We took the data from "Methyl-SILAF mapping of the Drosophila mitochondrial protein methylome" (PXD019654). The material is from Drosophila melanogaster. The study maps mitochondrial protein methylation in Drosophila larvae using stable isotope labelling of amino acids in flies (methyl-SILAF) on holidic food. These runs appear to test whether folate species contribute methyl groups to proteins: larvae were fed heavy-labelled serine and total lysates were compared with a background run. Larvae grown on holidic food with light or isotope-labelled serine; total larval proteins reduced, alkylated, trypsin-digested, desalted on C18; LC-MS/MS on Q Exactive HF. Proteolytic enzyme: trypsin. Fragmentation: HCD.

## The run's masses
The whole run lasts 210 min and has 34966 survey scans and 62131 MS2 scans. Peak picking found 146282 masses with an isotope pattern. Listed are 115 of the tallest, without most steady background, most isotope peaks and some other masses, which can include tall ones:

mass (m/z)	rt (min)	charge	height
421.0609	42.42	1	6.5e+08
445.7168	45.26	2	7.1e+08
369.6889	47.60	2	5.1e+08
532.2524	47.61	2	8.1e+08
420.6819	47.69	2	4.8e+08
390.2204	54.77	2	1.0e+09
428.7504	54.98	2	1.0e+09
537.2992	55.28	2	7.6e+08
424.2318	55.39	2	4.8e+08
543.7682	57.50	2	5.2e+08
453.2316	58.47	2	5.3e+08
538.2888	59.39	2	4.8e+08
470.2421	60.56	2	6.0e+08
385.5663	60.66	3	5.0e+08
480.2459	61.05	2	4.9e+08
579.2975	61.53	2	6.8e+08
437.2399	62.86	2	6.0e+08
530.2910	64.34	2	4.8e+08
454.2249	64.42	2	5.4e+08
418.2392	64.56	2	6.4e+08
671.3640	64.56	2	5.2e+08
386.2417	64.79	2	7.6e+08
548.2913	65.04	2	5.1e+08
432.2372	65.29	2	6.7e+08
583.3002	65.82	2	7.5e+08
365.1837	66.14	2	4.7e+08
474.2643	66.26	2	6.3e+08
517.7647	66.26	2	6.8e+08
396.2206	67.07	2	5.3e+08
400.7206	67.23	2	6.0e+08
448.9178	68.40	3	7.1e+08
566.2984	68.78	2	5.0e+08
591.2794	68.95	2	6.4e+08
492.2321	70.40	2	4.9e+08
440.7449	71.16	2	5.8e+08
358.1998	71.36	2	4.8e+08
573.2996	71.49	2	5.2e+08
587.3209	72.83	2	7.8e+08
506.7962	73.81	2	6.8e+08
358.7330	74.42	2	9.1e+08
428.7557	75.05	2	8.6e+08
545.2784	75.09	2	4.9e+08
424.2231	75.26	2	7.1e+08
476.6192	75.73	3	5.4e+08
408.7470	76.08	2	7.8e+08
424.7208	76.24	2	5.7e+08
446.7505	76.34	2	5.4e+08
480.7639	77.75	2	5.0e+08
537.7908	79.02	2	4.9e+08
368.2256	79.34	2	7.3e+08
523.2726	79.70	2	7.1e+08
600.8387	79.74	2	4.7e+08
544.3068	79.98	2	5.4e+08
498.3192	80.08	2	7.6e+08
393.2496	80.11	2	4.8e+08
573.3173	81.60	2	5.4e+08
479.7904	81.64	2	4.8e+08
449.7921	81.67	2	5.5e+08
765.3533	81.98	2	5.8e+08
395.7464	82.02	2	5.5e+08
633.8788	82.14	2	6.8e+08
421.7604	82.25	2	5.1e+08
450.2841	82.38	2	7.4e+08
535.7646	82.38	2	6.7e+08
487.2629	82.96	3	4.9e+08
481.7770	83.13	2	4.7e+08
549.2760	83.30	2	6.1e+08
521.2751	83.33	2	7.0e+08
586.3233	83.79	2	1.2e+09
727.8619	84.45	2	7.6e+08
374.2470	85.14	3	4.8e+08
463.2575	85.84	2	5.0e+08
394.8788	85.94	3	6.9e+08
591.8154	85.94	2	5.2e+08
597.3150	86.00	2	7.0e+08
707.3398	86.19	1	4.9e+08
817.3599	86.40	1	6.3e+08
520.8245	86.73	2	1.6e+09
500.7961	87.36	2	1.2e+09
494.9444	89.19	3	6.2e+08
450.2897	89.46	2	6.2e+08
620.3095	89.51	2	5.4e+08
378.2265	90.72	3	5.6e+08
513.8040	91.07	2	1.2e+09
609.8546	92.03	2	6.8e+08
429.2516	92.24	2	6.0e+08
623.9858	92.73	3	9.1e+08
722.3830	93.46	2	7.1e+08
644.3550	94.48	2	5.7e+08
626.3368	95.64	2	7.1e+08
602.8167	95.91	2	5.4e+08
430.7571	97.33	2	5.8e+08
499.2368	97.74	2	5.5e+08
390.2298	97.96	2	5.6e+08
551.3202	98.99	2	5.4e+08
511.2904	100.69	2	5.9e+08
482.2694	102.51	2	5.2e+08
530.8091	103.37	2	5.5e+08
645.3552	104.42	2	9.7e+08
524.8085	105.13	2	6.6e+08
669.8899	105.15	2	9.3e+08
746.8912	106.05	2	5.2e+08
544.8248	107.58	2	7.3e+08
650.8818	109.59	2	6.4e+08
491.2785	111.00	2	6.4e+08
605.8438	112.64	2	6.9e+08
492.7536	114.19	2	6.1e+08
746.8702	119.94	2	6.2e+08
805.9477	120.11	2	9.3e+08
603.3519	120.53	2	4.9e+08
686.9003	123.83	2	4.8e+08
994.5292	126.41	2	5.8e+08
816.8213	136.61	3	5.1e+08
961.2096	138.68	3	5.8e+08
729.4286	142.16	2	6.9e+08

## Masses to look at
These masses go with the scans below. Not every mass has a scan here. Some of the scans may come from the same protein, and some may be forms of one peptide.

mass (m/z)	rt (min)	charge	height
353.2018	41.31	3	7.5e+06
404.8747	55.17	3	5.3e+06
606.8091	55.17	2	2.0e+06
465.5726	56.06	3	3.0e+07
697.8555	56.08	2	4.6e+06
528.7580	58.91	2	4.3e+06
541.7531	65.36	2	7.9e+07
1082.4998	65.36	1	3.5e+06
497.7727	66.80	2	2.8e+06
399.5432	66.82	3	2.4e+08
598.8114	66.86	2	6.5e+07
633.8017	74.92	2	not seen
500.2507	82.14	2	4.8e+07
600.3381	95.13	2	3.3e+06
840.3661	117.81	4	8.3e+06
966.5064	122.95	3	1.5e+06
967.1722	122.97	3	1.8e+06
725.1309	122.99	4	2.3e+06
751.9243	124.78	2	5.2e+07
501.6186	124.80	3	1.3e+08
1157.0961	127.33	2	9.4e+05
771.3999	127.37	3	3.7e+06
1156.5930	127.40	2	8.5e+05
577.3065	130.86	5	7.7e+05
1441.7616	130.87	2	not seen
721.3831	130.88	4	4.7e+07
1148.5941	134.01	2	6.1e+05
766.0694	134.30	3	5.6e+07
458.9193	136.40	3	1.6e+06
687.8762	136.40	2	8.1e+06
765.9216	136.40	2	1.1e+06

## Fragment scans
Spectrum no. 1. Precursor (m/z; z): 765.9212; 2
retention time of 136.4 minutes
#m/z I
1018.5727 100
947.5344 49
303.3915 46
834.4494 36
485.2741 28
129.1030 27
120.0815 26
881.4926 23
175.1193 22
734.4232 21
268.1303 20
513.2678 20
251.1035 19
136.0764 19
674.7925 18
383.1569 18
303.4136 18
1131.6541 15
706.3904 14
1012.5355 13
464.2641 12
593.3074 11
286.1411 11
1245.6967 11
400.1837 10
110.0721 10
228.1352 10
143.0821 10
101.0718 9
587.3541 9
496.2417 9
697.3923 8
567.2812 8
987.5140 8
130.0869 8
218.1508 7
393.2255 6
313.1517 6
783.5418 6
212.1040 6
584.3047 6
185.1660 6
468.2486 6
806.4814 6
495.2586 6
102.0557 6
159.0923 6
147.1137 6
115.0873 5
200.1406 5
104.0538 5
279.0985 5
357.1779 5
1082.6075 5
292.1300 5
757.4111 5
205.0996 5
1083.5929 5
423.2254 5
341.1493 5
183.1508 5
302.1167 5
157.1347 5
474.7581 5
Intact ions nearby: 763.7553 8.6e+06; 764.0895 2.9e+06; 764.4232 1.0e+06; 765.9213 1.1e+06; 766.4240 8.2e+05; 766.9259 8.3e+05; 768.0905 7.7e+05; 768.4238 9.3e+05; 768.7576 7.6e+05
Top hit: [+27.9949]-KENIALQLEAAFR
Chance of being right: 75%
Protein: ATP synthase subunit b, mitochondrial (ATPsynB, Q94516), if the peptide is right
Peak assignments:
101.0718  immonium Q
102.0557  immonium E
115.0873  internal-AA-CO
120.0815  immonium F
129.1030  a1
143.0821  internal-AA
175.1193  y1
200.1406  internal-NI-CO
228.1352  internal-NI
268.1303  b2-H2O
286.1411  b2
357.1779  internal-ENI
383.1569  b3-NH3
393.2255  y3
400.1837  b3
464.2641  y4
485.2741  a4
495.2586  b4-H2O
496.2417  b4-NH3
513.2678  b4
567.2812  b5-NH3
584.3047  b5
593.3074  y5
697.3923  b6
706.3904  y6
757.4111  precursor-NH3++
834.4494  y7
947.5344  y8
1018.5727  y9
1131.6541  y10
1245.6967  y11

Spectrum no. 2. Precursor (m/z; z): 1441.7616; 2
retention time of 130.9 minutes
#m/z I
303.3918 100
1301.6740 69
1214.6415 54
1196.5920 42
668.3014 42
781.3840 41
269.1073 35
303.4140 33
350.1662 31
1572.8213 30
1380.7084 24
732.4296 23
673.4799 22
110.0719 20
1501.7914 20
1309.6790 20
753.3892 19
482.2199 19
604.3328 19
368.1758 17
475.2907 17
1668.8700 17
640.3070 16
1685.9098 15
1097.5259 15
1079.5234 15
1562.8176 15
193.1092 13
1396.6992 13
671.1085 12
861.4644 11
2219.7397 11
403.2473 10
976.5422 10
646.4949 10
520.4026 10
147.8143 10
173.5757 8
Top hit: HMVNWITTNVLASISPQQEKETLNK selected as M+1
Chance of being right: 99%
Protein: ATP synthase subunit b, mitochondrial (ATPsynB, Q94516)
Peak assignments:
110.0719  immonium H
269.1073  b2
350.1662  b3-H2O
368.1758  b3
475.2907  y4
482.2199  b4
604.3328  y5
640.3070  a5
668.3014  b5
732.4296  y6
753.3892  a6
781.3840  b6
861.4644  y7
1079.5234  b9-H2O
1097.5259  b9
1196.5920  b10
1214.6415  y10
1301.6740  y11
1309.6790  b11
1380.7084  b12
1501.7914  y13
1562.8176  b14-H2O
1572.8213  y14
1668.8700  y15-NH3
1685.9098  y15

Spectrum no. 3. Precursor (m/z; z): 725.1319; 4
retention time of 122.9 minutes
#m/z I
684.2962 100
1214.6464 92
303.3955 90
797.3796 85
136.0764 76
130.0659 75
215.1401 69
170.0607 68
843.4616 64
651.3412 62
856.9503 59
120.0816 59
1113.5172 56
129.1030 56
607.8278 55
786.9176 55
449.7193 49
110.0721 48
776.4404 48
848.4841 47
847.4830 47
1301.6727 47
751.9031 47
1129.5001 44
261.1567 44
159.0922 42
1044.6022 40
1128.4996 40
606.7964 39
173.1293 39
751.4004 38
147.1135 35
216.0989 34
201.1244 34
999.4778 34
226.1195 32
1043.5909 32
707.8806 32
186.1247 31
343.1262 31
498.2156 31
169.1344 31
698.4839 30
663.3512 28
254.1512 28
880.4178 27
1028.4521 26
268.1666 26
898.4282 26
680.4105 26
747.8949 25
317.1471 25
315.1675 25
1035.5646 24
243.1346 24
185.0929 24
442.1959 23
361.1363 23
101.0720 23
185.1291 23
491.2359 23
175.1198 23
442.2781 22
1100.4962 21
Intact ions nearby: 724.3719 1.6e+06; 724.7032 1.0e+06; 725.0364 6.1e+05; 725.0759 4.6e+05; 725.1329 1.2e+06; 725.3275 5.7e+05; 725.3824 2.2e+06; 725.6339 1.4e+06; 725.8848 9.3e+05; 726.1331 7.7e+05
Top hit: HM[+15.9949]VNWITTNVLASISPQQEKETLNK
Chance of being right: 99%
Protein: ATP synthase subunit b, mitochondrial (ATPsynB, Q94516)
Peak assignments:
101.0720  immonium Q
110.0721  immonium H
129.1030  y1-H2O
147.1135  y1
159.0922  immonium W
173.1293  internal-SI-CO
185.0929  internal-SP
185.1291  internal-LA
201.1244  internal-SI
215.1401  internal-IT
216.0989  internal-TN
226.1195  internal-PQ
261.1567  y2
315.1675  internal-TNV
317.1471  internal-TTN
449.7193  b7++
491.2359  b8-H2O++
498.2156  b4
606.7964  b10++
607.8278  y10++
651.3412  y11++
684.2962  b5
707.8806  y12++
751.4004  y13++
751.9031  y13++ iso1
786.9176  y14++
797.3796  b6
843.4616  y15++
880.4178  b7-H2O
898.4282  b7
999.4778  b8
1113.5172  b9
1214.6464  y10
1301.6727  y11

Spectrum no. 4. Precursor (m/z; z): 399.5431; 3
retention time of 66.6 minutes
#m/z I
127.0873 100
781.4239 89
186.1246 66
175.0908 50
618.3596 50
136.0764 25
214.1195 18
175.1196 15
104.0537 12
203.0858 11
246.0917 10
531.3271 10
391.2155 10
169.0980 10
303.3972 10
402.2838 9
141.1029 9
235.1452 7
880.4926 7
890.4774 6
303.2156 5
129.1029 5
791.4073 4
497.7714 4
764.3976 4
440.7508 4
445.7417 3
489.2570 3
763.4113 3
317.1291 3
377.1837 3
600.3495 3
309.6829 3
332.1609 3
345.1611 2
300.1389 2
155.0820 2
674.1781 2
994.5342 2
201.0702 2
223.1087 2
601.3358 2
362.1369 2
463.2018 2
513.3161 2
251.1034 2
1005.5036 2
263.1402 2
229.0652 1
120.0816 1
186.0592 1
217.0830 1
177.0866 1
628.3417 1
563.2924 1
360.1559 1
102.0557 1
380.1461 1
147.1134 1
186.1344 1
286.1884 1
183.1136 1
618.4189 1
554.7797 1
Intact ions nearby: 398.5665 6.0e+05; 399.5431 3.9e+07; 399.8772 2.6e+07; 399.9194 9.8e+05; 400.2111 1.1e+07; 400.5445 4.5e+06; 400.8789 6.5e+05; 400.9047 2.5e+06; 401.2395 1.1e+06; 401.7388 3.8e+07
Top hit: AMNVYSEVKR
Chance of being right: 99%
Protein: ATP synthase subunit b, mitochondrial (ATPsynB, Q94516)
Peak assignments:
102.0557  immonium E
104.0537  immonium M
136.0764  immonium Y
175.0908  a2
175.1196  y1
186.1246  internal-NV-CO
203.0858  b2
214.1195  internal-NV
217.0830  internal-SE
223.1087  internal-YS-CO
235.1452  internal-VY-CO
246.0917  internal-MN
251.1034  internal-YS
263.1402  internal-VY
286.1884  y2-NH3
303.2156  y2
309.6829  y5++
317.1291  b3
345.1611  internal-MNV
362.1369  internal-YSE-H2O
377.1837  internal-NVY
380.1461  internal-YSE
391.2155  y6++
402.2838  y3
440.7508  y7++
489.2570  y8-NH3++
497.7714  y8++
513.3161  y4-H2O
531.3271  y4
554.7797  y9-NH3++
563.2924  y9++
600.3495  y5-H2O
601.3358  y5-NH3
618.3596  y5
763.4113  y6-H2O
764.3976  y6-NH3
781.4239  y6
880.4926  y7
994.5342  y8

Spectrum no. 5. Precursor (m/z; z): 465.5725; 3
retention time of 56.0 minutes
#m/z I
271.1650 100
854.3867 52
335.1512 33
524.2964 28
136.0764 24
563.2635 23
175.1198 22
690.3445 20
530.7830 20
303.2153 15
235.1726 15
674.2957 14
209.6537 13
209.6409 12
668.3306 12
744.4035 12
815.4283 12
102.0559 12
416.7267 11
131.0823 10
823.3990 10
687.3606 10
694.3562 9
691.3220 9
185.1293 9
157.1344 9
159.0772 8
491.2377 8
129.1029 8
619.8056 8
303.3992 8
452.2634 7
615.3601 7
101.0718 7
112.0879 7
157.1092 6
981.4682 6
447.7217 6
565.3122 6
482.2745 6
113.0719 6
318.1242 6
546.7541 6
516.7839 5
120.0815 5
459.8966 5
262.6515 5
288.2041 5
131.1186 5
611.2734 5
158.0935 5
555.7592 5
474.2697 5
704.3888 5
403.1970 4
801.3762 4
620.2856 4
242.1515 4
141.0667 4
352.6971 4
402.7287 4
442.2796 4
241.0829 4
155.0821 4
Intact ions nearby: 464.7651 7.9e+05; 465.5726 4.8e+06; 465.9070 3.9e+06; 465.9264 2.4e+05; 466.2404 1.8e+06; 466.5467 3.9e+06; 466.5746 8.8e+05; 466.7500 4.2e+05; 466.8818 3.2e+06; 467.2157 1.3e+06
Top hit: RRLDYQVEC[+57.0215]R
Chance of being right: 99%
Protein: ATP synthase subunit b, mitochondrial (ATPsynB, Q94516)
Peak assignments:
101.0718  immonium Q
102.0559  immonium E
112.0879  immonium R-NH3
136.0764  immonium Y
157.1092  b2++
158.0935  y1-NH3
175.1198  y1
262.6515  b4-NH3++
271.1650  b4++
318.1242  y2-NH3
335.1512  y2
352.6971  b5++
416.7267  b6++
459.8966  precursor-NH3+++
524.2964  b4-NH3
530.7830  b8++
563.2635  y4
619.8056  y9++
674.2957  y5-NH3
687.3606  b5-NH3
691.3220  y5
704.3888  b5
854.3867  y6

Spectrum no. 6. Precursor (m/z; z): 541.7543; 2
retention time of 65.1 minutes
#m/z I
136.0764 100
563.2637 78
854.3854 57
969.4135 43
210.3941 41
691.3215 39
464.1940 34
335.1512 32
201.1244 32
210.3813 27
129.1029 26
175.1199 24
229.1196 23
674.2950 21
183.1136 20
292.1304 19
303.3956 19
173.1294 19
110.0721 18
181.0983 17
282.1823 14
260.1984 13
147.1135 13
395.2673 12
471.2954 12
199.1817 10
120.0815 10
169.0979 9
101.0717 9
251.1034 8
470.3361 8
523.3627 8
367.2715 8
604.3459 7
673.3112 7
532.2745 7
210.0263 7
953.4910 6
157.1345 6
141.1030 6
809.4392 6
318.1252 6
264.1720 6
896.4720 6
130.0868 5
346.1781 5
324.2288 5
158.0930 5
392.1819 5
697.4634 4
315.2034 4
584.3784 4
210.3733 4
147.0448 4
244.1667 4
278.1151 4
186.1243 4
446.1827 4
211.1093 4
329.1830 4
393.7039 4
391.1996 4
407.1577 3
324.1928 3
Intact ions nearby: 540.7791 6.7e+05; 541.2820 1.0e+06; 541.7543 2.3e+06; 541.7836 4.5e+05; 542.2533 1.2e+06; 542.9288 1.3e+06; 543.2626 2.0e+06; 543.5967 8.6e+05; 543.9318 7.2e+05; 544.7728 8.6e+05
Relative to scan 5, this peptide measures about 312.20 Da lighter. Shared peaks include scan 5's y1, y2, y4, y5 and y6. Shifted by that mass: scan 5's b5 to 392.1819 (b3 here).
Top hit: LDYQVEC[+57.0215]R
Chance of being right: 99%
Protein: ATP synthase subunit b, mitochondrial (ATPsynB, Q94516)
Peak assignments:
101.0717  immonium Q
136.0764  immonium Y
158.0930  y1-NH3
175.1199  y1
201.1244  a2
211.1093  b2-H2O
229.1196  b2
292.1304  internal-YQ
318.1252  y2-NH3
335.1512  y2
391.1996  internal-YQV
392.1819  b3
407.1577  internal-DYQ
446.1827  y3-H2O
464.1940  y3
563.2637  y4
673.3112  y5-H2O
674.2950  y5-NH3
691.3215  y5
854.3854  y6
969.4135  y7

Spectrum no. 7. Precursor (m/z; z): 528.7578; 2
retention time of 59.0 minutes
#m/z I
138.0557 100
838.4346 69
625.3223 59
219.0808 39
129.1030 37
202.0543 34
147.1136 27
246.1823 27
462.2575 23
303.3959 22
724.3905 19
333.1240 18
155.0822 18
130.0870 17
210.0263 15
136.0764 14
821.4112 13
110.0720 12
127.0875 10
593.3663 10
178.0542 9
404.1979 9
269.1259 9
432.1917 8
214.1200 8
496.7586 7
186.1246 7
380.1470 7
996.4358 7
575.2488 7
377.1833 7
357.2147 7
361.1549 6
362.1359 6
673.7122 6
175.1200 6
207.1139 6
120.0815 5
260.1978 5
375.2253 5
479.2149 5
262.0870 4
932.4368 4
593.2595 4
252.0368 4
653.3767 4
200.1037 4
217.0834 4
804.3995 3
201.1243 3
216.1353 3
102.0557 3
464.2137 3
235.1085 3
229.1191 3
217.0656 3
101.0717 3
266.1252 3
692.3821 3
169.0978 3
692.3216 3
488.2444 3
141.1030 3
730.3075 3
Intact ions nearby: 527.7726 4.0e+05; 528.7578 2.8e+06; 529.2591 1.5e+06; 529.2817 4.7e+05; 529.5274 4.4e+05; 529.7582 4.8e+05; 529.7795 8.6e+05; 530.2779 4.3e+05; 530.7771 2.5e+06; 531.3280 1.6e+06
Top hit: AM[+15.9949]NVYSEVK
Chance of being right: 99%
Protein: ATP synthase subunit b, mitochondrial (ATPsynB, Q94516)
Peak assignments:
102.0557  immonium E
129.1030  y1-H2O
130.0870  y1-NH3
136.0764  immonium Y
147.1136  y1
155.0822  b2-CH4SO
186.1246  internal-NV-CO
201.1243  internal-EV-CO
214.1200  internal-NV
217.0834  internal-SE
219.0808  b2
229.1191  internal-EV
246.1823  y2
262.0870  internal-M[+15.9949]N
269.1259  b3-CH4SO
333.1240  b3
357.2147  y3-H2O
361.1549  internal-M[+15.9949]NV
362.1359  internal-YSE-H2O
375.2253  y3
377.1833  internal-NVY
380.1470  internal-YSE
404.1979  a4
432.1917  b4
462.2575  y4
464.2137  internal-NVYS
479.2149  internal-VYSE
496.7586  precursor-CH4SO++
625.3223  y5
724.3905  y6
821.4112  y7-NH3
838.4346  y7

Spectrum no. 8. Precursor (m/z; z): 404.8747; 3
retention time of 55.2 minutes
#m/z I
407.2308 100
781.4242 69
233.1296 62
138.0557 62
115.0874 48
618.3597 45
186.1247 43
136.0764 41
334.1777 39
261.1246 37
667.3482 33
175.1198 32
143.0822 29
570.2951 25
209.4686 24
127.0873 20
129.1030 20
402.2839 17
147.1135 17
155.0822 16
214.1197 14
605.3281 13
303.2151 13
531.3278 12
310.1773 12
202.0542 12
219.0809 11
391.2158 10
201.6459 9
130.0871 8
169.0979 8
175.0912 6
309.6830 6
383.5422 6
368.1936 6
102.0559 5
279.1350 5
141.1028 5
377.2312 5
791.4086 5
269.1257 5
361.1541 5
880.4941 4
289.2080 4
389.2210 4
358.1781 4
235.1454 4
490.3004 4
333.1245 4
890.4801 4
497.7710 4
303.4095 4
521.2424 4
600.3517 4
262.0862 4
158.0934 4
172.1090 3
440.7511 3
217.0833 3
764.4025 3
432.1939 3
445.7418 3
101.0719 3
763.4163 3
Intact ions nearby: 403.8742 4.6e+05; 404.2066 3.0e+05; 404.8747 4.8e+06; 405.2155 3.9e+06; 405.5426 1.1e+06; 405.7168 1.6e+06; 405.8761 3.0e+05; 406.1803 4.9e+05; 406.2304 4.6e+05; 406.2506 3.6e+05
Relative to scan 4, the neutral mass is about 15.99 Da heavier. The peaks in common include scan 4's y4, y5, y5++, y6, y6++, y7, y7++ and y8++. Shifted by that mass: scan 4's b2 to 219.0809, b3 to 333.1245.
Top hit: AM[+15.9949]NVYSEVKR
Chance of being right: 99%
Protein: ATP synthase subunit b, mitochondrial (ATPsynB, Q94516)
Peak assignments:
102.0559  immonium E
136.0764  immonium Y
155.0822  b2-CH4SO
158.0934  y1-NH3
175.1198  y1
201.6459  y3++
219.0809  b2
269.1257  b3-CH4SO
303.2151  y2
309.6830  y5++
333.1245  b3
361.1541  internal-M[+15.9949]NV
368.1936  b4-CH4SO
383.5422  precursor-CH4SO+++
391.2158  y6++
402.2839  y3
432.1939  b4
440.7511  y7++
497.7710  y8++
531.3278  y4
600.3517  y5-H2O
618.3597  y5
763.4163  y6-H2O
764.4025  y6-NH3
781.4242  y6
880.4941  y7

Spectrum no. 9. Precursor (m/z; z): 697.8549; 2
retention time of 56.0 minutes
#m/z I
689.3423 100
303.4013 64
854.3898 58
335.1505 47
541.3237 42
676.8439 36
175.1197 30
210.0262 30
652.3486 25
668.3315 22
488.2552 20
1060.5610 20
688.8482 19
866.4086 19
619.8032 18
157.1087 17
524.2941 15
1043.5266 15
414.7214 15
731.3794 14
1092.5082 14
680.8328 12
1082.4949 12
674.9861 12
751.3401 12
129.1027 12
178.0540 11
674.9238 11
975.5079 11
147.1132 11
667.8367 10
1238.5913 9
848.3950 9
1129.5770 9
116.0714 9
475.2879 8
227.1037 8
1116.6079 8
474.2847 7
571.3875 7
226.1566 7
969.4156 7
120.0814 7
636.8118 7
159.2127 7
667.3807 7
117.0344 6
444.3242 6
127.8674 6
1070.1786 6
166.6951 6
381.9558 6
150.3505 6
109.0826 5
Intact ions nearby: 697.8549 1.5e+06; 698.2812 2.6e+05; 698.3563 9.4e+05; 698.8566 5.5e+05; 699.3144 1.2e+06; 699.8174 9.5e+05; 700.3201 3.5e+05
The same neutral mass as scan 5, at another charge and at about the same time. The peaks in common include scan 5's y1, y2, y6 and y9++.
Top hit: RRLDYQVEC[+57.0215]R
Chance of being right: 99%
Protein: ATP synthase subunit b, mitochondrial (ATPsynB, Q94516)
Peak assignments:
157.1087  y1-H2O
175.1197  y1
335.1505  y2
524.2941  b4-NH3
541.3237  b4
619.8032  y9++
688.8482  precursor-H2O++
689.3423  precursor-NH3++
854.3898  y6
969.4156  y7
1043.5266  b8-NH3
1060.5610  b8
1082.4949  y8
1238.5913  y9

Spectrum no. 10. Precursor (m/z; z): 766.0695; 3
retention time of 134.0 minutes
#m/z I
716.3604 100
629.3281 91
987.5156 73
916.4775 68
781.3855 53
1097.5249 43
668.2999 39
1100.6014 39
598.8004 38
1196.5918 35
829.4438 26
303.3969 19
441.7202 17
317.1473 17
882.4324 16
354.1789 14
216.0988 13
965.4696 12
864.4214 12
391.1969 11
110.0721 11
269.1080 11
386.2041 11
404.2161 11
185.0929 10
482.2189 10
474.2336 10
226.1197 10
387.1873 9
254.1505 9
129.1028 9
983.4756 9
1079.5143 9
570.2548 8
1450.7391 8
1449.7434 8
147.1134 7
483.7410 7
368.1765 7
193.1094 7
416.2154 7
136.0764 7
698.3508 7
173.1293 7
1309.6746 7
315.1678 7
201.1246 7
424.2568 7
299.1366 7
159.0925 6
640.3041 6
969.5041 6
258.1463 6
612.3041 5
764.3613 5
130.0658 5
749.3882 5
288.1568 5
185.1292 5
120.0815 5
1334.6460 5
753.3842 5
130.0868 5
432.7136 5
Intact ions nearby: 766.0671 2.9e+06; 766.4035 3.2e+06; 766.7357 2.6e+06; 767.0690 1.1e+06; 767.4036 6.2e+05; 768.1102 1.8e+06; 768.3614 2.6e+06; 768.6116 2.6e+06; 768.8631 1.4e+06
Top hit: HMVNWITTNVLASISPQQEK
Chance of being right: 99%
Protein: ATP synthase subunit b, mitochondrial (ATPsynB, Q94516)
Peak assignments:
110.0721  immonium H
129.1028  y1-H2O
130.0868  y1-NH3
147.1134  y1
159.0925  immonium W
173.1293  internal-SI-CO
185.0929  internal-SP
185.1292  internal-LA
201.1246  internal-SI
216.0988  internal-TN
226.1197  internal-PQ
258.1463  y2-H2O
269.1080  b2
288.1568  internal-SIS
299.1366  internal-TTN-H2O
315.1678  y5++
317.1473  internal-TTN
354.1789  internal-PQQ
368.1765  b3
386.2041  y3-H2O
387.1873  y3-NH3
391.1969  b6++
404.2161  y3
416.2154  internal-TTNV
432.7136  b7-H2O++
441.7202  b7++
482.2189  b4
598.8004  b10++
612.3041  y5-NH3
629.3281  y5
640.3041  a5
668.2999  b5
698.3508  y6-H2O
716.3604  y6
764.3613  b6-NH3
781.3855  b6
829.4438  y7
864.4214  b7-H2O
882.4324  b7
916.4775  y8
965.4696  b8-H2O
969.5041  y9-H2O
983.4756  b8
987.5156  y9
1079.5143  b9-H2O
1097.5249  b9
1100.6014  y10
1196.5918  b10
1309.6746  b11
1449.7434  b13-H2O
1450.7391  b13-H2O iso1

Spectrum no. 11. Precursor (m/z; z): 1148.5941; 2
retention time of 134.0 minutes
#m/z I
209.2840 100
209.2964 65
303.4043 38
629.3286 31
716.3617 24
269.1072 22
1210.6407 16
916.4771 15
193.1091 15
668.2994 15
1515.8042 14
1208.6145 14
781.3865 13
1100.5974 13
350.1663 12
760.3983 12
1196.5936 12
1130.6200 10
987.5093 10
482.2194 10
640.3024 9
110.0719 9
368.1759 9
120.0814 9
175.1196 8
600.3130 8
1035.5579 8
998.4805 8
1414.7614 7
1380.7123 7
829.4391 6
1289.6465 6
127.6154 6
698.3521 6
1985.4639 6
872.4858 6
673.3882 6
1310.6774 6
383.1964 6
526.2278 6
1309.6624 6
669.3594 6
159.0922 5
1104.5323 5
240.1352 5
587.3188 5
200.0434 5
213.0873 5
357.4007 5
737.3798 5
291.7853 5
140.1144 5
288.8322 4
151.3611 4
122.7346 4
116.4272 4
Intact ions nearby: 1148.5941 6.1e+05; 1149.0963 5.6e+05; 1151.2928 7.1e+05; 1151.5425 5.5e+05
Same neutral mass as scan 10, at another charge and at about the same time. Recurring here: scan 10's b10, b11, y5, y6, y7, y8, y9 and y10.
Top hit: HMVNWITTNVLASISPQQEK
Chance of being right: 99%
Protein: ATP synthase subunit b, mitochondrial (ATPsynB, Q94516)
Peak assignments:
110.0719  immonium H
159.0922  immonium W
269.1072  b2
350.1663  b3-H2O
368.1759  b3
482.2194  b4
629.3286  y5
640.3024  a5
668.2994  b5
698.3521  y6-H2O
716.3617  y6
781.3865  b6
829.4391  y7
916.4771  y8
987.5093  y9
1100.5974  y10
1196.5936  b10
1309.6624  b11
1380.7123  b12
1414.7614  y13
1515.8042  y14

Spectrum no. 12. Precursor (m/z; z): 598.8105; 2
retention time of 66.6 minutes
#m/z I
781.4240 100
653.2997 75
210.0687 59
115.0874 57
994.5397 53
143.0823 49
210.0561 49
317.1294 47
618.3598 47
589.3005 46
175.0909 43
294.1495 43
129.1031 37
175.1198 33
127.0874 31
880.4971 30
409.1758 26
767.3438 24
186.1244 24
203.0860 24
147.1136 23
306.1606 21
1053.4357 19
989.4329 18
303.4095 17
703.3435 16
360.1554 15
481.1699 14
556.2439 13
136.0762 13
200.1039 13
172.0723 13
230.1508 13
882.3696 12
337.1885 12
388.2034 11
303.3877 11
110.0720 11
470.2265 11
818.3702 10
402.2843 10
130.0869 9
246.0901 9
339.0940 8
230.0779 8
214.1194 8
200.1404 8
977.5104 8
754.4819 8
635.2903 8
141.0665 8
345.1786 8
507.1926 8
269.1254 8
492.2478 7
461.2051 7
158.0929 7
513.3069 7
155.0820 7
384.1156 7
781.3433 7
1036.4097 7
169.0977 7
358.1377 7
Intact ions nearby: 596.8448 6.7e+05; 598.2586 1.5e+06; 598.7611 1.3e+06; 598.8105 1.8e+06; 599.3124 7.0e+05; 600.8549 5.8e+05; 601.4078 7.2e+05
The same neutral mass as scan 4, in a different charge state and at about the same time. Recurring here: scan 4's b2, b3, y1, y3, y5, y6, y7 and y8.
Top hit: AMNVYSEVKR
Chance of being right: 99%
Protein: ATP synthase subunit b, mitochondrial (ATPsynB, Q94516)
Peak assignments:
136.0762  immonium Y
158.0929  y1-NH3
175.0909  a2
175.1198  y1
203.0860  b2
317.1294  b3
402.2843  y3
618.3598  y5
781.4240  y6
880.4971  y7
977.5104  y8-NH3
994.5397  y8
Likely interfering peptide: AAGNDNPFDM[+15.9949]K, 2+, precursor 598.26. Ions: b2 143.0823, y1 147.1136, b3 200.1039, y2 294.1495, y3 409.1758, y4 556.2439, y5 653.2997, y6 767.3438, y7 882.3696, y9 1053.4357

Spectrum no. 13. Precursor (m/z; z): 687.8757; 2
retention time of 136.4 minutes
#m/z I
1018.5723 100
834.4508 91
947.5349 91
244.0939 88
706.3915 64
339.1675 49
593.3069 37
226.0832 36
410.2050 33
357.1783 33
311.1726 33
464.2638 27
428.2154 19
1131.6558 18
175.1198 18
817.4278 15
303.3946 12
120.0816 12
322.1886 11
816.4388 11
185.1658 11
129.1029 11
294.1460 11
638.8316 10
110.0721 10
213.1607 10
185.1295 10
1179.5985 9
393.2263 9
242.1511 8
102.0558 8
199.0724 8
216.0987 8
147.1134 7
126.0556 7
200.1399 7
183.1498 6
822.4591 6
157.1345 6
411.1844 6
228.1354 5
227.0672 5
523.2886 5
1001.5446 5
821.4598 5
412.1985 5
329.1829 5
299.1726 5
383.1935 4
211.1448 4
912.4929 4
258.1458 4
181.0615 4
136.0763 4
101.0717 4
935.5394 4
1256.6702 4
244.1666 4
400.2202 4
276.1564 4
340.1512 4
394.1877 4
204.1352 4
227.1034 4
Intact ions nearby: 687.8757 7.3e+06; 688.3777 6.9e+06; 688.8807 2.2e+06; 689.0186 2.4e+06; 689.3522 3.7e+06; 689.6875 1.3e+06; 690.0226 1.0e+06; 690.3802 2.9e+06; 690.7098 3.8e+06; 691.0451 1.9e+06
Top hit: ENIALQLEAAFR
Chance of being right: 99%
Protein: ATP synthase subunit b, mitochondrial (ATPsynB, Q94516)
Peak assignments:
101.0717  immonium Q
102.0558  a1
120.0816  immonium F
157.1345  internal-IA-CO
175.1198  y1
185.1295  internal-IA
200.1399  internal-NI-CO
216.0987  a2
226.0832  b2-H2O
227.0672  b2-NH3
228.1354  internal-NI
242.1511  internal-LQ
244.0939  b2
299.1726  internal-NIA
322.1886  y2
329.1829  a3
339.1675  b3-H2O
340.1512  b3-NH3
357.1783  b3
393.2263  y3
400.2202  a4
410.2050  b4-H2O
428.2154  b4
464.2638  y4
523.2886  b5-H2O
593.3069  y5
706.3915  y6
816.4388  y7-H2O
817.4278  y7-NH3
834.4508  y7
947.5349  y8
1001.5446  y9-NH3
1018.5723  y9
1131.6558  y10

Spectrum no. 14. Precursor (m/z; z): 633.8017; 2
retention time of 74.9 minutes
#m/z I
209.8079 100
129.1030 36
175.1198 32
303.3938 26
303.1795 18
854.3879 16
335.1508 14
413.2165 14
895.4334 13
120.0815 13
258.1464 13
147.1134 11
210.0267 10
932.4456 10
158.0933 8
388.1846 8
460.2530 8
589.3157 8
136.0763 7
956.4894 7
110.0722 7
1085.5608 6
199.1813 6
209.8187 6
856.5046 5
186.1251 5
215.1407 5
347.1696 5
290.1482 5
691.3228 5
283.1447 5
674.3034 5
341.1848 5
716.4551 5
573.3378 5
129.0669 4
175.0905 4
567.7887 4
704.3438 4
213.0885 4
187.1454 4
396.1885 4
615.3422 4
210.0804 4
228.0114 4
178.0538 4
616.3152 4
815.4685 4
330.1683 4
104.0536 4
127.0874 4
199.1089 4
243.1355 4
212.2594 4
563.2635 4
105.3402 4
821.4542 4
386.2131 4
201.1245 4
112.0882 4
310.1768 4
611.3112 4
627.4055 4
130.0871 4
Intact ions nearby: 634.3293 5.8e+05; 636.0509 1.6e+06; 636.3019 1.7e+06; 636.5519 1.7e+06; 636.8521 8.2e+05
Relative to scan 9, this peptide measures about 128.11 Da lighter. Recurring here: that scan's y1, y2 and y6. Shifted by that mass: scan 9's b4 to 413.2165 (b3 here), b8 to 932.4456 (b7 here).
Top hit: [+27.9949]-RLDYQVEC[+57.0215]R
Chance of being right: 85%
Protein: ATP synthase subunit b, mitochondrial (ATPsynB, Q94516)
Peak assignments:
112.0882  immonium R-NH3
136.0763  immonium Y
158.0933  y1-NH3
175.1198  y1
335.1508  y2
396.1885  b3-NH3
413.2165  b3
563.2635  y4
691.3228  y5
704.3438  b5
854.3879  y6
932.4456  b7

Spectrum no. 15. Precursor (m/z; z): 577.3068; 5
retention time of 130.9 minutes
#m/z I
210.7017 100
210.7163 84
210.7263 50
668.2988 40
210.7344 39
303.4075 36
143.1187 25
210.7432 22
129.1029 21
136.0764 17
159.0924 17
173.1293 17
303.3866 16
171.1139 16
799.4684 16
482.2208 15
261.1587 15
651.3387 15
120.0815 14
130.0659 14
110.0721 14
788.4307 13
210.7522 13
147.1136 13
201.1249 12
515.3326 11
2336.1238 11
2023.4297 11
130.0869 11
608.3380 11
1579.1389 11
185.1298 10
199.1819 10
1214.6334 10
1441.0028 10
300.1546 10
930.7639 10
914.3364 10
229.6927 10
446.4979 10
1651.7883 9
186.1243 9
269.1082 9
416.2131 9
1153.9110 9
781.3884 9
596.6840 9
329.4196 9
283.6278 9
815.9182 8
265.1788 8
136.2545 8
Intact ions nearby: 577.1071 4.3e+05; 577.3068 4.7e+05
Top hit: HMVNWITTNVLASISPQQEKETLNK selected as M+1
Chance of being right: 85%
Protein: ATP synthase subunit b, mitochondrial (ATPsynB, Q94516)
Peak assignments:
110.0721  immonium H
129.1029  y1-H2O
130.0869  y1-NH3
147.1136  y1
159.0924  immonium W
261.1587  y2
269.1082  b2
482.2208  b4
651.3387  y11++
668.2988  b5
781.3884  b6
1214.6334  y10

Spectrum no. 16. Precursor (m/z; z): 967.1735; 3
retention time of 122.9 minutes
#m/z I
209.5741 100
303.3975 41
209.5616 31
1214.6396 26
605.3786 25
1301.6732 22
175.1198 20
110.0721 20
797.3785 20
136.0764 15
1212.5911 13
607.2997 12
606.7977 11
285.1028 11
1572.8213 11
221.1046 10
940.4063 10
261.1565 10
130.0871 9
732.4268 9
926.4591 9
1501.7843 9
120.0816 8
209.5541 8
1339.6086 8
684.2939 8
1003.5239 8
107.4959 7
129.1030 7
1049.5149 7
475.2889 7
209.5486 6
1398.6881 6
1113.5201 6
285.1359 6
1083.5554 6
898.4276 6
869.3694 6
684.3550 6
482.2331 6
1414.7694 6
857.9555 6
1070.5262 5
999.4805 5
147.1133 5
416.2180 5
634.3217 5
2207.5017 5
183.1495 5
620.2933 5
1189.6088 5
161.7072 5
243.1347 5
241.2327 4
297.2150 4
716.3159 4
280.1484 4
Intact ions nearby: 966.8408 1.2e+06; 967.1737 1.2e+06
Top hit: HM[+15.9949]VNWITTNVLASISPQQEKETLNK selected as M+2
Chance of being right: 95%
Protein: ATP synthase subunit b, mitochondrial (ATPsynB, Q94516)
Peak assignments:
110.0721  immonium H
129.1030  y1-H2O
130.0871  y1-NH3
147.1133  y1
221.1046  b2-CH4SO
261.1565  y2
285.1028  b2
416.2180  internal-TTNV
475.2889  y4
606.7977  b10++
607.2997  b10++ iso1
620.2933  b5-CH4SO
684.2939  b5
732.4268  y6
797.3785  b6
898.4276  b7
999.4805  b8
1049.5149  b9-CH4SO
1113.5201  b9
1212.5911  b10
1214.6396  y10
1301.6732  y11
1414.7694  y12
1501.7843  y13
1572.8213  y14

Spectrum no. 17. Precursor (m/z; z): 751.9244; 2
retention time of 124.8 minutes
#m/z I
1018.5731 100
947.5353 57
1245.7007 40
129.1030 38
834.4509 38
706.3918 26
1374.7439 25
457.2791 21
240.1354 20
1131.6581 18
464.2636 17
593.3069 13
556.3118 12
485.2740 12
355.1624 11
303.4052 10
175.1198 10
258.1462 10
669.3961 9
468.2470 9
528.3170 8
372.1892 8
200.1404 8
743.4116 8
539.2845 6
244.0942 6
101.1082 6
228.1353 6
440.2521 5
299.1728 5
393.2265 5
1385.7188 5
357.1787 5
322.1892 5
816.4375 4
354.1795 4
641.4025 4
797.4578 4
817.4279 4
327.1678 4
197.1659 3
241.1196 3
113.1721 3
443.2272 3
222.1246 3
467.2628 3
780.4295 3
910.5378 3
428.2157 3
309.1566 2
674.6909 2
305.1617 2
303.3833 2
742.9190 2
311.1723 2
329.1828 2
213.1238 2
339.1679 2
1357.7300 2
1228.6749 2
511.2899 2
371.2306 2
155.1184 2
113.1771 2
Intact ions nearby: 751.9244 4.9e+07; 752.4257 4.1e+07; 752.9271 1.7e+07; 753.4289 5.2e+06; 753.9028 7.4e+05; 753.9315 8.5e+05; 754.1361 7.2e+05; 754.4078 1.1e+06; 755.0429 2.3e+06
Relative to scan 13, this peptide measures about 128.10 Da heavier. Shared peaks include that scan's y3, y4, y5, y6, y7, y8, y9 and y10. Moved by the same mass: scan 13's b2 to 372.1892 (b3 here), b3 to 485.2740 (b4 here), b4 to 556.3118 (b5 here).
Top hit: KENIALQLEAAFR
Chance of being right: 99%
Protein: ATP synthase subunit b, mitochondrial (ATPsynB, Q94516)
Peak assignments:
101.1082  a1
175.1198  y1
200.1404  internal-NI-CO
228.1353  internal-NI
240.1354  b2-H2O
241.1196  b2-NH3
244.0942  internal-EN
258.1462  b2
299.1728  internal-NIA
305.1617  y2-NH3
322.1892  y2
339.1679  internal-ENI-H2O
354.1795  b3-H2O
355.1624  b3-NH3
357.1787  internal-ENI
372.1892  b3
393.2265  y3
428.2157  internal-ENIA
457.2791  a4
464.2636  y4
467.2628  b4-H2O
468.2470  b4-NH3
485.2740  b4
511.2899  b9-H2O++
528.3170  a5
539.2845  b5-NH3
556.3118  b5
593.3069  y5
641.4025  a6
669.3961  b6
706.3918  y6
742.9190  precursor-H2O++
743.4116  precursor-NH3++
780.4295  b7-NH3
797.4578  b7
816.4375  y7-H2O
817.4279  y7-NH3
834.4509  y7
910.5378  b8
947.5353  y8
1018.5731  y9
1131.6581  y10
1228.6749  y11-NH3
1245.7007  y11
1357.7300  y12-NH3
1374.7439  y12

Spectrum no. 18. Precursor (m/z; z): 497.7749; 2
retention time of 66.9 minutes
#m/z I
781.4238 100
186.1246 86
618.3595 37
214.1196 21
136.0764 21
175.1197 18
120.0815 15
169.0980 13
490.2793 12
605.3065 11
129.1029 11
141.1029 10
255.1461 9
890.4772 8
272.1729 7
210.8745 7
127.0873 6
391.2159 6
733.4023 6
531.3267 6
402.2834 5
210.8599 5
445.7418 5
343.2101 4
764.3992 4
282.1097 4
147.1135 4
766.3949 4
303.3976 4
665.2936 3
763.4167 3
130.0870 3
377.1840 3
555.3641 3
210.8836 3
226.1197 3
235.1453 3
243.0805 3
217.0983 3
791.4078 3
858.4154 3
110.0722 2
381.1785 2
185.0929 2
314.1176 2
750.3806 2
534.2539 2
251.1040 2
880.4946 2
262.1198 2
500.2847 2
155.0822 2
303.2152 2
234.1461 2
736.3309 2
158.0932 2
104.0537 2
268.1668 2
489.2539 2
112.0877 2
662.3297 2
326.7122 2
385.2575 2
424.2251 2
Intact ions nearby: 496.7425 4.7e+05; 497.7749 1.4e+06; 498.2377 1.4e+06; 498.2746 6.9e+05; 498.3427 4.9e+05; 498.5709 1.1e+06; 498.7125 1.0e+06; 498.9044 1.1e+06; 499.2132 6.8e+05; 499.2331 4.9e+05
Relative to scan 12, this peptide measures about 202.07 Da lighter. The peaks in common include scan 12's y1, y3, y5, y6 and y7.
Top hit: NVYSEVKR
Chance of being right: 99%
Protein: ATP synthase subunit b, mitochondrial (ATPsynB, Q94516)
Peak assignments:
112.0877  immonium R-NH3
136.0764  immonium Y
158.0932  y1-NH3
175.1197  y1
186.1246  a2
214.1196  b2
251.1040  internal-YS
303.2152  y2
377.1840  b3
385.2575  y3-NH3
391.2159  y6++
402.2834  y3
489.2539  precursor-NH3++
531.3267  y4
618.3595  y5
763.4167  y6-H2O
764.3992  y6-NH3
781.4238  y6
880.4946  y7

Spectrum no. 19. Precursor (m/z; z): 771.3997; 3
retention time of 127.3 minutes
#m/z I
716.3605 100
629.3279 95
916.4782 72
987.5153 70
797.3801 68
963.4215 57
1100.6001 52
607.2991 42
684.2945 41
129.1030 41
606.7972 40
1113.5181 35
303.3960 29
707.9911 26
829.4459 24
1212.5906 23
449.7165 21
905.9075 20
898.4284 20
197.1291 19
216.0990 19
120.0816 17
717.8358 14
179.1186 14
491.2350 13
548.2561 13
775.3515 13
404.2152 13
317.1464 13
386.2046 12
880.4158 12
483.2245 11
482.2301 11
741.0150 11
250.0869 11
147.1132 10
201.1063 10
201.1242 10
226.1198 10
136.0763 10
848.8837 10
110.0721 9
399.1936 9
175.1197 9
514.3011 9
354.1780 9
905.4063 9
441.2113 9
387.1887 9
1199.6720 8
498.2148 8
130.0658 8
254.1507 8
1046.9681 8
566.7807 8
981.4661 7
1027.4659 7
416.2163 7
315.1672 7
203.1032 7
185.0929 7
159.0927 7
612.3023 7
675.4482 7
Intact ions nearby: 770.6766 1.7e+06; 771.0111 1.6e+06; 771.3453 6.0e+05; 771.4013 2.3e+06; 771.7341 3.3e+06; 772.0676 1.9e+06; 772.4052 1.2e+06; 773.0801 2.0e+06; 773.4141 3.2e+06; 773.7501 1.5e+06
Relative to scan 10, the neutral mass is about 15.99 Da heavier. Recurring here: that scan's y3, y5, y5++, y6, y7, y8, y9 and y10. Moved by the same mass, divided by the ion's charge: scan 10's b4 to 498.2148, b5 to 684.2945, b6 to 797.3801, b6++ to 399.1936, b7 to 898.4284.
Top hit: HM[+15.9949]VNWITTNVLASISPQQEK
Chance of being right: 99%
Protein: ATP synthase subunit b, mitochondrial (ATPsynB, Q94516)
Peak assignments:
110.0721  immonium H
129.1030  y1-H2O
147.1132  y1
159.0927  immonium W
185.0929  internal-SP
201.1242  internal-SI
203.1032  internal-TT
216.0990  internal-TN
226.1198  internal-PQ
315.1672  y5++
317.1464  internal-TTN
354.1780  internal-PQQ
386.2046  y3-H2O
387.1887  y3-NH3
399.1936  b6++
404.2152  y3
416.2163  internal-TTNV
441.2113  internal-SPQQ
449.7165  b7++
483.2245  internal-PQQE
491.2350  b8-H2O++
498.2148  b4
548.2561  b9-H2O++
606.7972  b10++
607.2991  b10++ iso1
612.3023  y5-NH3
629.3279  y5
684.2945  b5
716.3605  y6
797.3801  b6
829.4459  y7
880.4158  b7-H2O
898.4284  b7
916.4782  y8
981.4661  b8-H2O
987.5153  y9
1100.6001  y10
1113.5181  b9
1199.6720  y11
1212.5906  b10

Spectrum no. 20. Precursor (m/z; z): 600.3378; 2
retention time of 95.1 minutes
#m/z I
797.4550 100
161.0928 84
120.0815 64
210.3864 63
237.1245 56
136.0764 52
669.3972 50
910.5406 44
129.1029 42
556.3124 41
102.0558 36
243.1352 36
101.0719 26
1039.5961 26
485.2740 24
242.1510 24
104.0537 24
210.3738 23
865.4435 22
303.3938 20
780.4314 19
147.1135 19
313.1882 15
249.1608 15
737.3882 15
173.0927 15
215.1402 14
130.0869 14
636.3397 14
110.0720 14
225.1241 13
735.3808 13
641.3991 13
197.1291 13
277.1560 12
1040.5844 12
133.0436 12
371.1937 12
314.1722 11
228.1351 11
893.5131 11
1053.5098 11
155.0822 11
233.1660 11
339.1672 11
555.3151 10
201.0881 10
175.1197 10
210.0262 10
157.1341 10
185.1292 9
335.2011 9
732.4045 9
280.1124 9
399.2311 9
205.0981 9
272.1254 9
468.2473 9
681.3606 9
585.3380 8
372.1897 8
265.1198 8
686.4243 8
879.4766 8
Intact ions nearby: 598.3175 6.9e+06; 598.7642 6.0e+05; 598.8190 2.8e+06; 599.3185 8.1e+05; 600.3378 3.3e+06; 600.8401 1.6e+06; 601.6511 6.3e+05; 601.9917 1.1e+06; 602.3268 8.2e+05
Relative to scan 17, the neutral mass is about 303.17 Da lighter. The peaks in common include scan 17's b3, b4, b5, b6, b7 and b8. Moved by the same mass: that scan's y4 to 161.0928 (y2 here).
Top hit: KENIALQLEAA
Chance of being right: 99%
Protein: ATP synthase subunit b, mitochondrial (ATPsynB, Q94516)
Peak assignments:
101.0719  immonium Q
102.0558  immonium E
161.0928  y2
272.1254  y3-H2O
313.1882  internal-ALQ
314.1722  internal-LEA
335.2011  b6++
371.1937  internal-QLE
372.1897  b3
399.2311  b7++
468.2473  b4-NH3
485.2740  b4
556.3124  b5
641.3991  a6
669.3972  b6
780.4314  b7-NH3
797.4550  b7
893.5131  b8-NH3
910.5406  b8

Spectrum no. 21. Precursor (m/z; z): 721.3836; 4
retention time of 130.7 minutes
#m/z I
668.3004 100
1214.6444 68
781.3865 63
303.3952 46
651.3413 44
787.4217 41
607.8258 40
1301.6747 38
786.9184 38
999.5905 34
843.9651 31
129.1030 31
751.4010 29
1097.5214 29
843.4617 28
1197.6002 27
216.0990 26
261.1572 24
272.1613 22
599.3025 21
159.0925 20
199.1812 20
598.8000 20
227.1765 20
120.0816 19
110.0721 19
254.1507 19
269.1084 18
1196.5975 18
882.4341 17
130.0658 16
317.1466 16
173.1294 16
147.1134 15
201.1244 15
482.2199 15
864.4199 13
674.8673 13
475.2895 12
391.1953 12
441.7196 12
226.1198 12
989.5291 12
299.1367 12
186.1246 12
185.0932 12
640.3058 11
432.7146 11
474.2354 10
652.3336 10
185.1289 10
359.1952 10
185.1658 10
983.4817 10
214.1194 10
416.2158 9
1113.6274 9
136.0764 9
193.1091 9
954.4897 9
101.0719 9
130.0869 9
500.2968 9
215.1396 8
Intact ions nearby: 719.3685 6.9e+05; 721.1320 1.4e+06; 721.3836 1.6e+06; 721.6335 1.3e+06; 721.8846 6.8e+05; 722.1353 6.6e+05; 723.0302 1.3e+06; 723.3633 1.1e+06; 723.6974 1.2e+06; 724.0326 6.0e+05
Top hit: HMVNWITTNVLASISPQQEKETLNK selected as M+1
Chance of being right: 99%
Protein: ATP synthase subunit b, mitochondrial (ATPsynB, Q94516)
Peak assignments:
101.0719  immonium Q
110.0721  immonium H
129.1030  y1-H2O
130.0869  y1-NH3
147.1134  y1
159.0925  immonium W
173.1294  internal-SI-CO
185.0932  internal-SP
185.1289  internal-LA
186.1246  internal-VN-CO
201.1244  internal-SI
214.1194  internal-VN
215.1396  internal-IT
216.0990  internal-TN
226.1198  internal-PQ
254.1507  internal-LAS-H2O
261.1572  y2
269.1084  b2
272.1613  internal-LAS
299.1367  internal-TTN-H2O
317.1466  internal-TTN
359.1952  internal-KET
391.1953  b6++
416.2158  internal-TTNV
432.7146  b7-H2O++
441.7196  b7++
475.2895  y4
482.2199  b4
598.8000  b10++
599.3025  b10++ iso1
607.8258  y10++
640.3058  a5
651.3413  y11++
668.3004  b5
751.4010  y13++
781.3865  b6
786.9184  y14++
787.4217  y14++ iso1
843.4617  y15++
843.9651  y15++ iso1
864.4199  b7-H2O
882.4341  b7
983.4817  b8
989.5291  y8
1097.5214  b9
1196.5975  b10
1197.6002  b10 iso1
1214.6444  y10
1301.6747  y11

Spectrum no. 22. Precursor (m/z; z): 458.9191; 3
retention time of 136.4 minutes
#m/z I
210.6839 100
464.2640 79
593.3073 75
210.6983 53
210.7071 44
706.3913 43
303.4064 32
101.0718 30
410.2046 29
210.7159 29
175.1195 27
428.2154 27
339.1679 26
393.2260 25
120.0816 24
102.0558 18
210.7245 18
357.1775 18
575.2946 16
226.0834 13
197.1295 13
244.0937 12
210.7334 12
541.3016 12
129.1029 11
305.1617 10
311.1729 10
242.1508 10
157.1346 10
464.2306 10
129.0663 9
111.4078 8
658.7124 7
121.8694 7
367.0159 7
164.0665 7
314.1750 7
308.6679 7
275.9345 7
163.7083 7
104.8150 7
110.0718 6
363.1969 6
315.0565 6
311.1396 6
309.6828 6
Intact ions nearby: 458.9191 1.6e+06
The same neutral mass as scan 13, in a different charge state and at about the same time. Recurring here: scan 13's b2, b3, b4, y1, y3, y4, y5 and y6.
Top hit: ENIALQLEAAFR
Chance of being right: 99%
Protein: ATP synthase subunit b, mitochondrial (ATPsynB, Q94516)
Peak assignments:
101.0718  immonium Q
102.0558  a1
120.0816  immonium F
175.1195  y1
226.0834  b2-H2O
242.1508  internal-LQ
244.0937  b2
305.1617  y2-NH3
314.1750  internal-LEA
339.1679  b3-H2O
357.1775  b3
393.2260  y3
410.2046  b4-H2O
428.2154  b4
464.2640  y4
541.3016  b5
575.2946  y5-H2O
593.3073  y5
706.3913  y6

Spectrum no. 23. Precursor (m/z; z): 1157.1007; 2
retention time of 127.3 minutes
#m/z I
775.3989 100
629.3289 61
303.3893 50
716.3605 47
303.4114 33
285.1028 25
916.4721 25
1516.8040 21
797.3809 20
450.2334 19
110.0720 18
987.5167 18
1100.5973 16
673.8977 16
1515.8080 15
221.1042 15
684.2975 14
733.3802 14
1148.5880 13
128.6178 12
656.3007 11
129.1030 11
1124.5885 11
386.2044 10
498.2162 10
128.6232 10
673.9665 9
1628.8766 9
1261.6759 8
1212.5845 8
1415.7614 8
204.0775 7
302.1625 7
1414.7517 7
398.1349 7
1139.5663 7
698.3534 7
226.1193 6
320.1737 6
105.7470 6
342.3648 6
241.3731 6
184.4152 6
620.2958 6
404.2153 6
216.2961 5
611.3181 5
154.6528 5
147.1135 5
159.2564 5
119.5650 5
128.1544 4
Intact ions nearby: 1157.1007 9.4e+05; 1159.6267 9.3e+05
Top hit: HM[+15.9949]VNWITTNVLASISPQQEK selected as M+1
Chance of being right: 98%
Protein: ATP synthase subunit b, mitochondrial (ATPsynB, Q94516)
Peak assignments:
110.0720  immonium H
129.1030  y1-H2O
147.1135  y1
221.1042  b2-CH4SO
226.1193  internal-PQ
285.1028  b2
320.1737  b3-CH4SO
386.2044  y3-H2O
404.2153  y3
498.2162  b4
611.3181  y5-H2O
620.2958  b5-CH4SO
629.3289  y5
656.3007  a5
684.2975  b5
698.3534  y6-H2O
716.3605  y6
733.3802  b6-CH4SO
797.3809  b6
916.4721  y8
987.5167  y9
1100.5973  y10
1124.5885  precursor-CH4SO++
1148.5880  b10-CH4SO
1212.5845  b10
1261.6759  b11-CH4SO
1414.7517  y13
1415.7614  y13 iso1
1515.8080  y14
1516.8040  y14 iso1
1628.8766  y15

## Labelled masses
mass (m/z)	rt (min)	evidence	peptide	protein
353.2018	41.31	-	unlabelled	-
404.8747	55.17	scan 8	AM[+15.9949]NVYSEVKR	ATPsynB
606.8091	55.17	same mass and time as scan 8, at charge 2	AM[+15.9949]NVYSEVKR	ATPsynB
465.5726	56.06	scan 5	RRLDYQVEC[+57.0215]R	ATPsynB
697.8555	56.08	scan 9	RRLDYQVEC[+57.0215]R	ATPsynB
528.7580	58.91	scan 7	AM[+15.9949]NVYSEVK	ATPsynB
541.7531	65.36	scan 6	LDYQVEC[+57.0215]R	ATPsynB
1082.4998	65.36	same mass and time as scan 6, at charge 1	LDYQVEC[+57.0215]R	ATPsynB
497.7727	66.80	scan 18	NVYSEVKR	ATPsynB
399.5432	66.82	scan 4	AMNVYSEVKR	ATPsynB
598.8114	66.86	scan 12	AMNVYSEVKR	ATPsynB
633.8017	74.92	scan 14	[+27.9949]-RLDYQVEC[+57.0215]R	ATPsynB
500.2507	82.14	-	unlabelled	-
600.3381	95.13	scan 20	KENIALQLEAA	ATPsynB
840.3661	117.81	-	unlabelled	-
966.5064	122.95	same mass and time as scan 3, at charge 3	HM[+15.9949]VNWITTNVLASISPQQEKETLNK	ATPsynB
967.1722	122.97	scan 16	HM[+15.9949]VNWITTNVLASISPQQEKETLNK selected as M+2	ATPsynB
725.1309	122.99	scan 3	HM[+15.9949]VNWITTNVLASISPQQEKETLNK	ATPsynB
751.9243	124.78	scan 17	KENIALQLEAAFR	ATPsynB
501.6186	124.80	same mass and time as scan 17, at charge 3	KENIALQLEAAFR	ATPsynB
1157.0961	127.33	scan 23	HM[+15.9949]VNWITTNVLASISPQQEK selected as M+1	ATPsynB
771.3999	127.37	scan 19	HM[+15.9949]VNWITTNVLASISPQQEK	ATPsynB
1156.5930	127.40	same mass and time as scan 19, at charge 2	HM[+15.9949]VNWITTNVLASISPQQEK	ATPsynB
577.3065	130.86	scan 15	HMVNWITTNVLASISPQQEKETLNK selected as M+1	ATPsynB
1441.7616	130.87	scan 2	HMVNWITTNVLASISPQQEKETLNK selected as M+1	ATPsynB
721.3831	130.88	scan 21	HMVNWITTNVLASISPQQEKETLNK selected as M+1	ATPsynB
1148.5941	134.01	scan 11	HMVNWITTNVLASISPQQEK	ATPsynB
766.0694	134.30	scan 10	HMVNWITTNVLASISPQQEK	ATPsynB
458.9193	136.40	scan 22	ENIALQLEAAFR	ATPsynB
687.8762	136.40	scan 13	ENIALQLEAAFR	ATPsynB
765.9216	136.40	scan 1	[+27.9949]-KENIALQLEAAFR (uncertain)	ATPsynB, if the peptide is right

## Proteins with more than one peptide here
- Scans 2, 3, 4, 5, 6, 7, 8, 9, 10, 11, 12, 13, 14, 15, 16, 17, 18, 19, 20, 21, 22 and 23: 11 peptides of ATP synthase subunit b, mitochondrial (ATPsynB, Q94516). These scans cover residues 161-173, 176-194 and 204-228 of its 243 residues. Scan 1 may belong here too.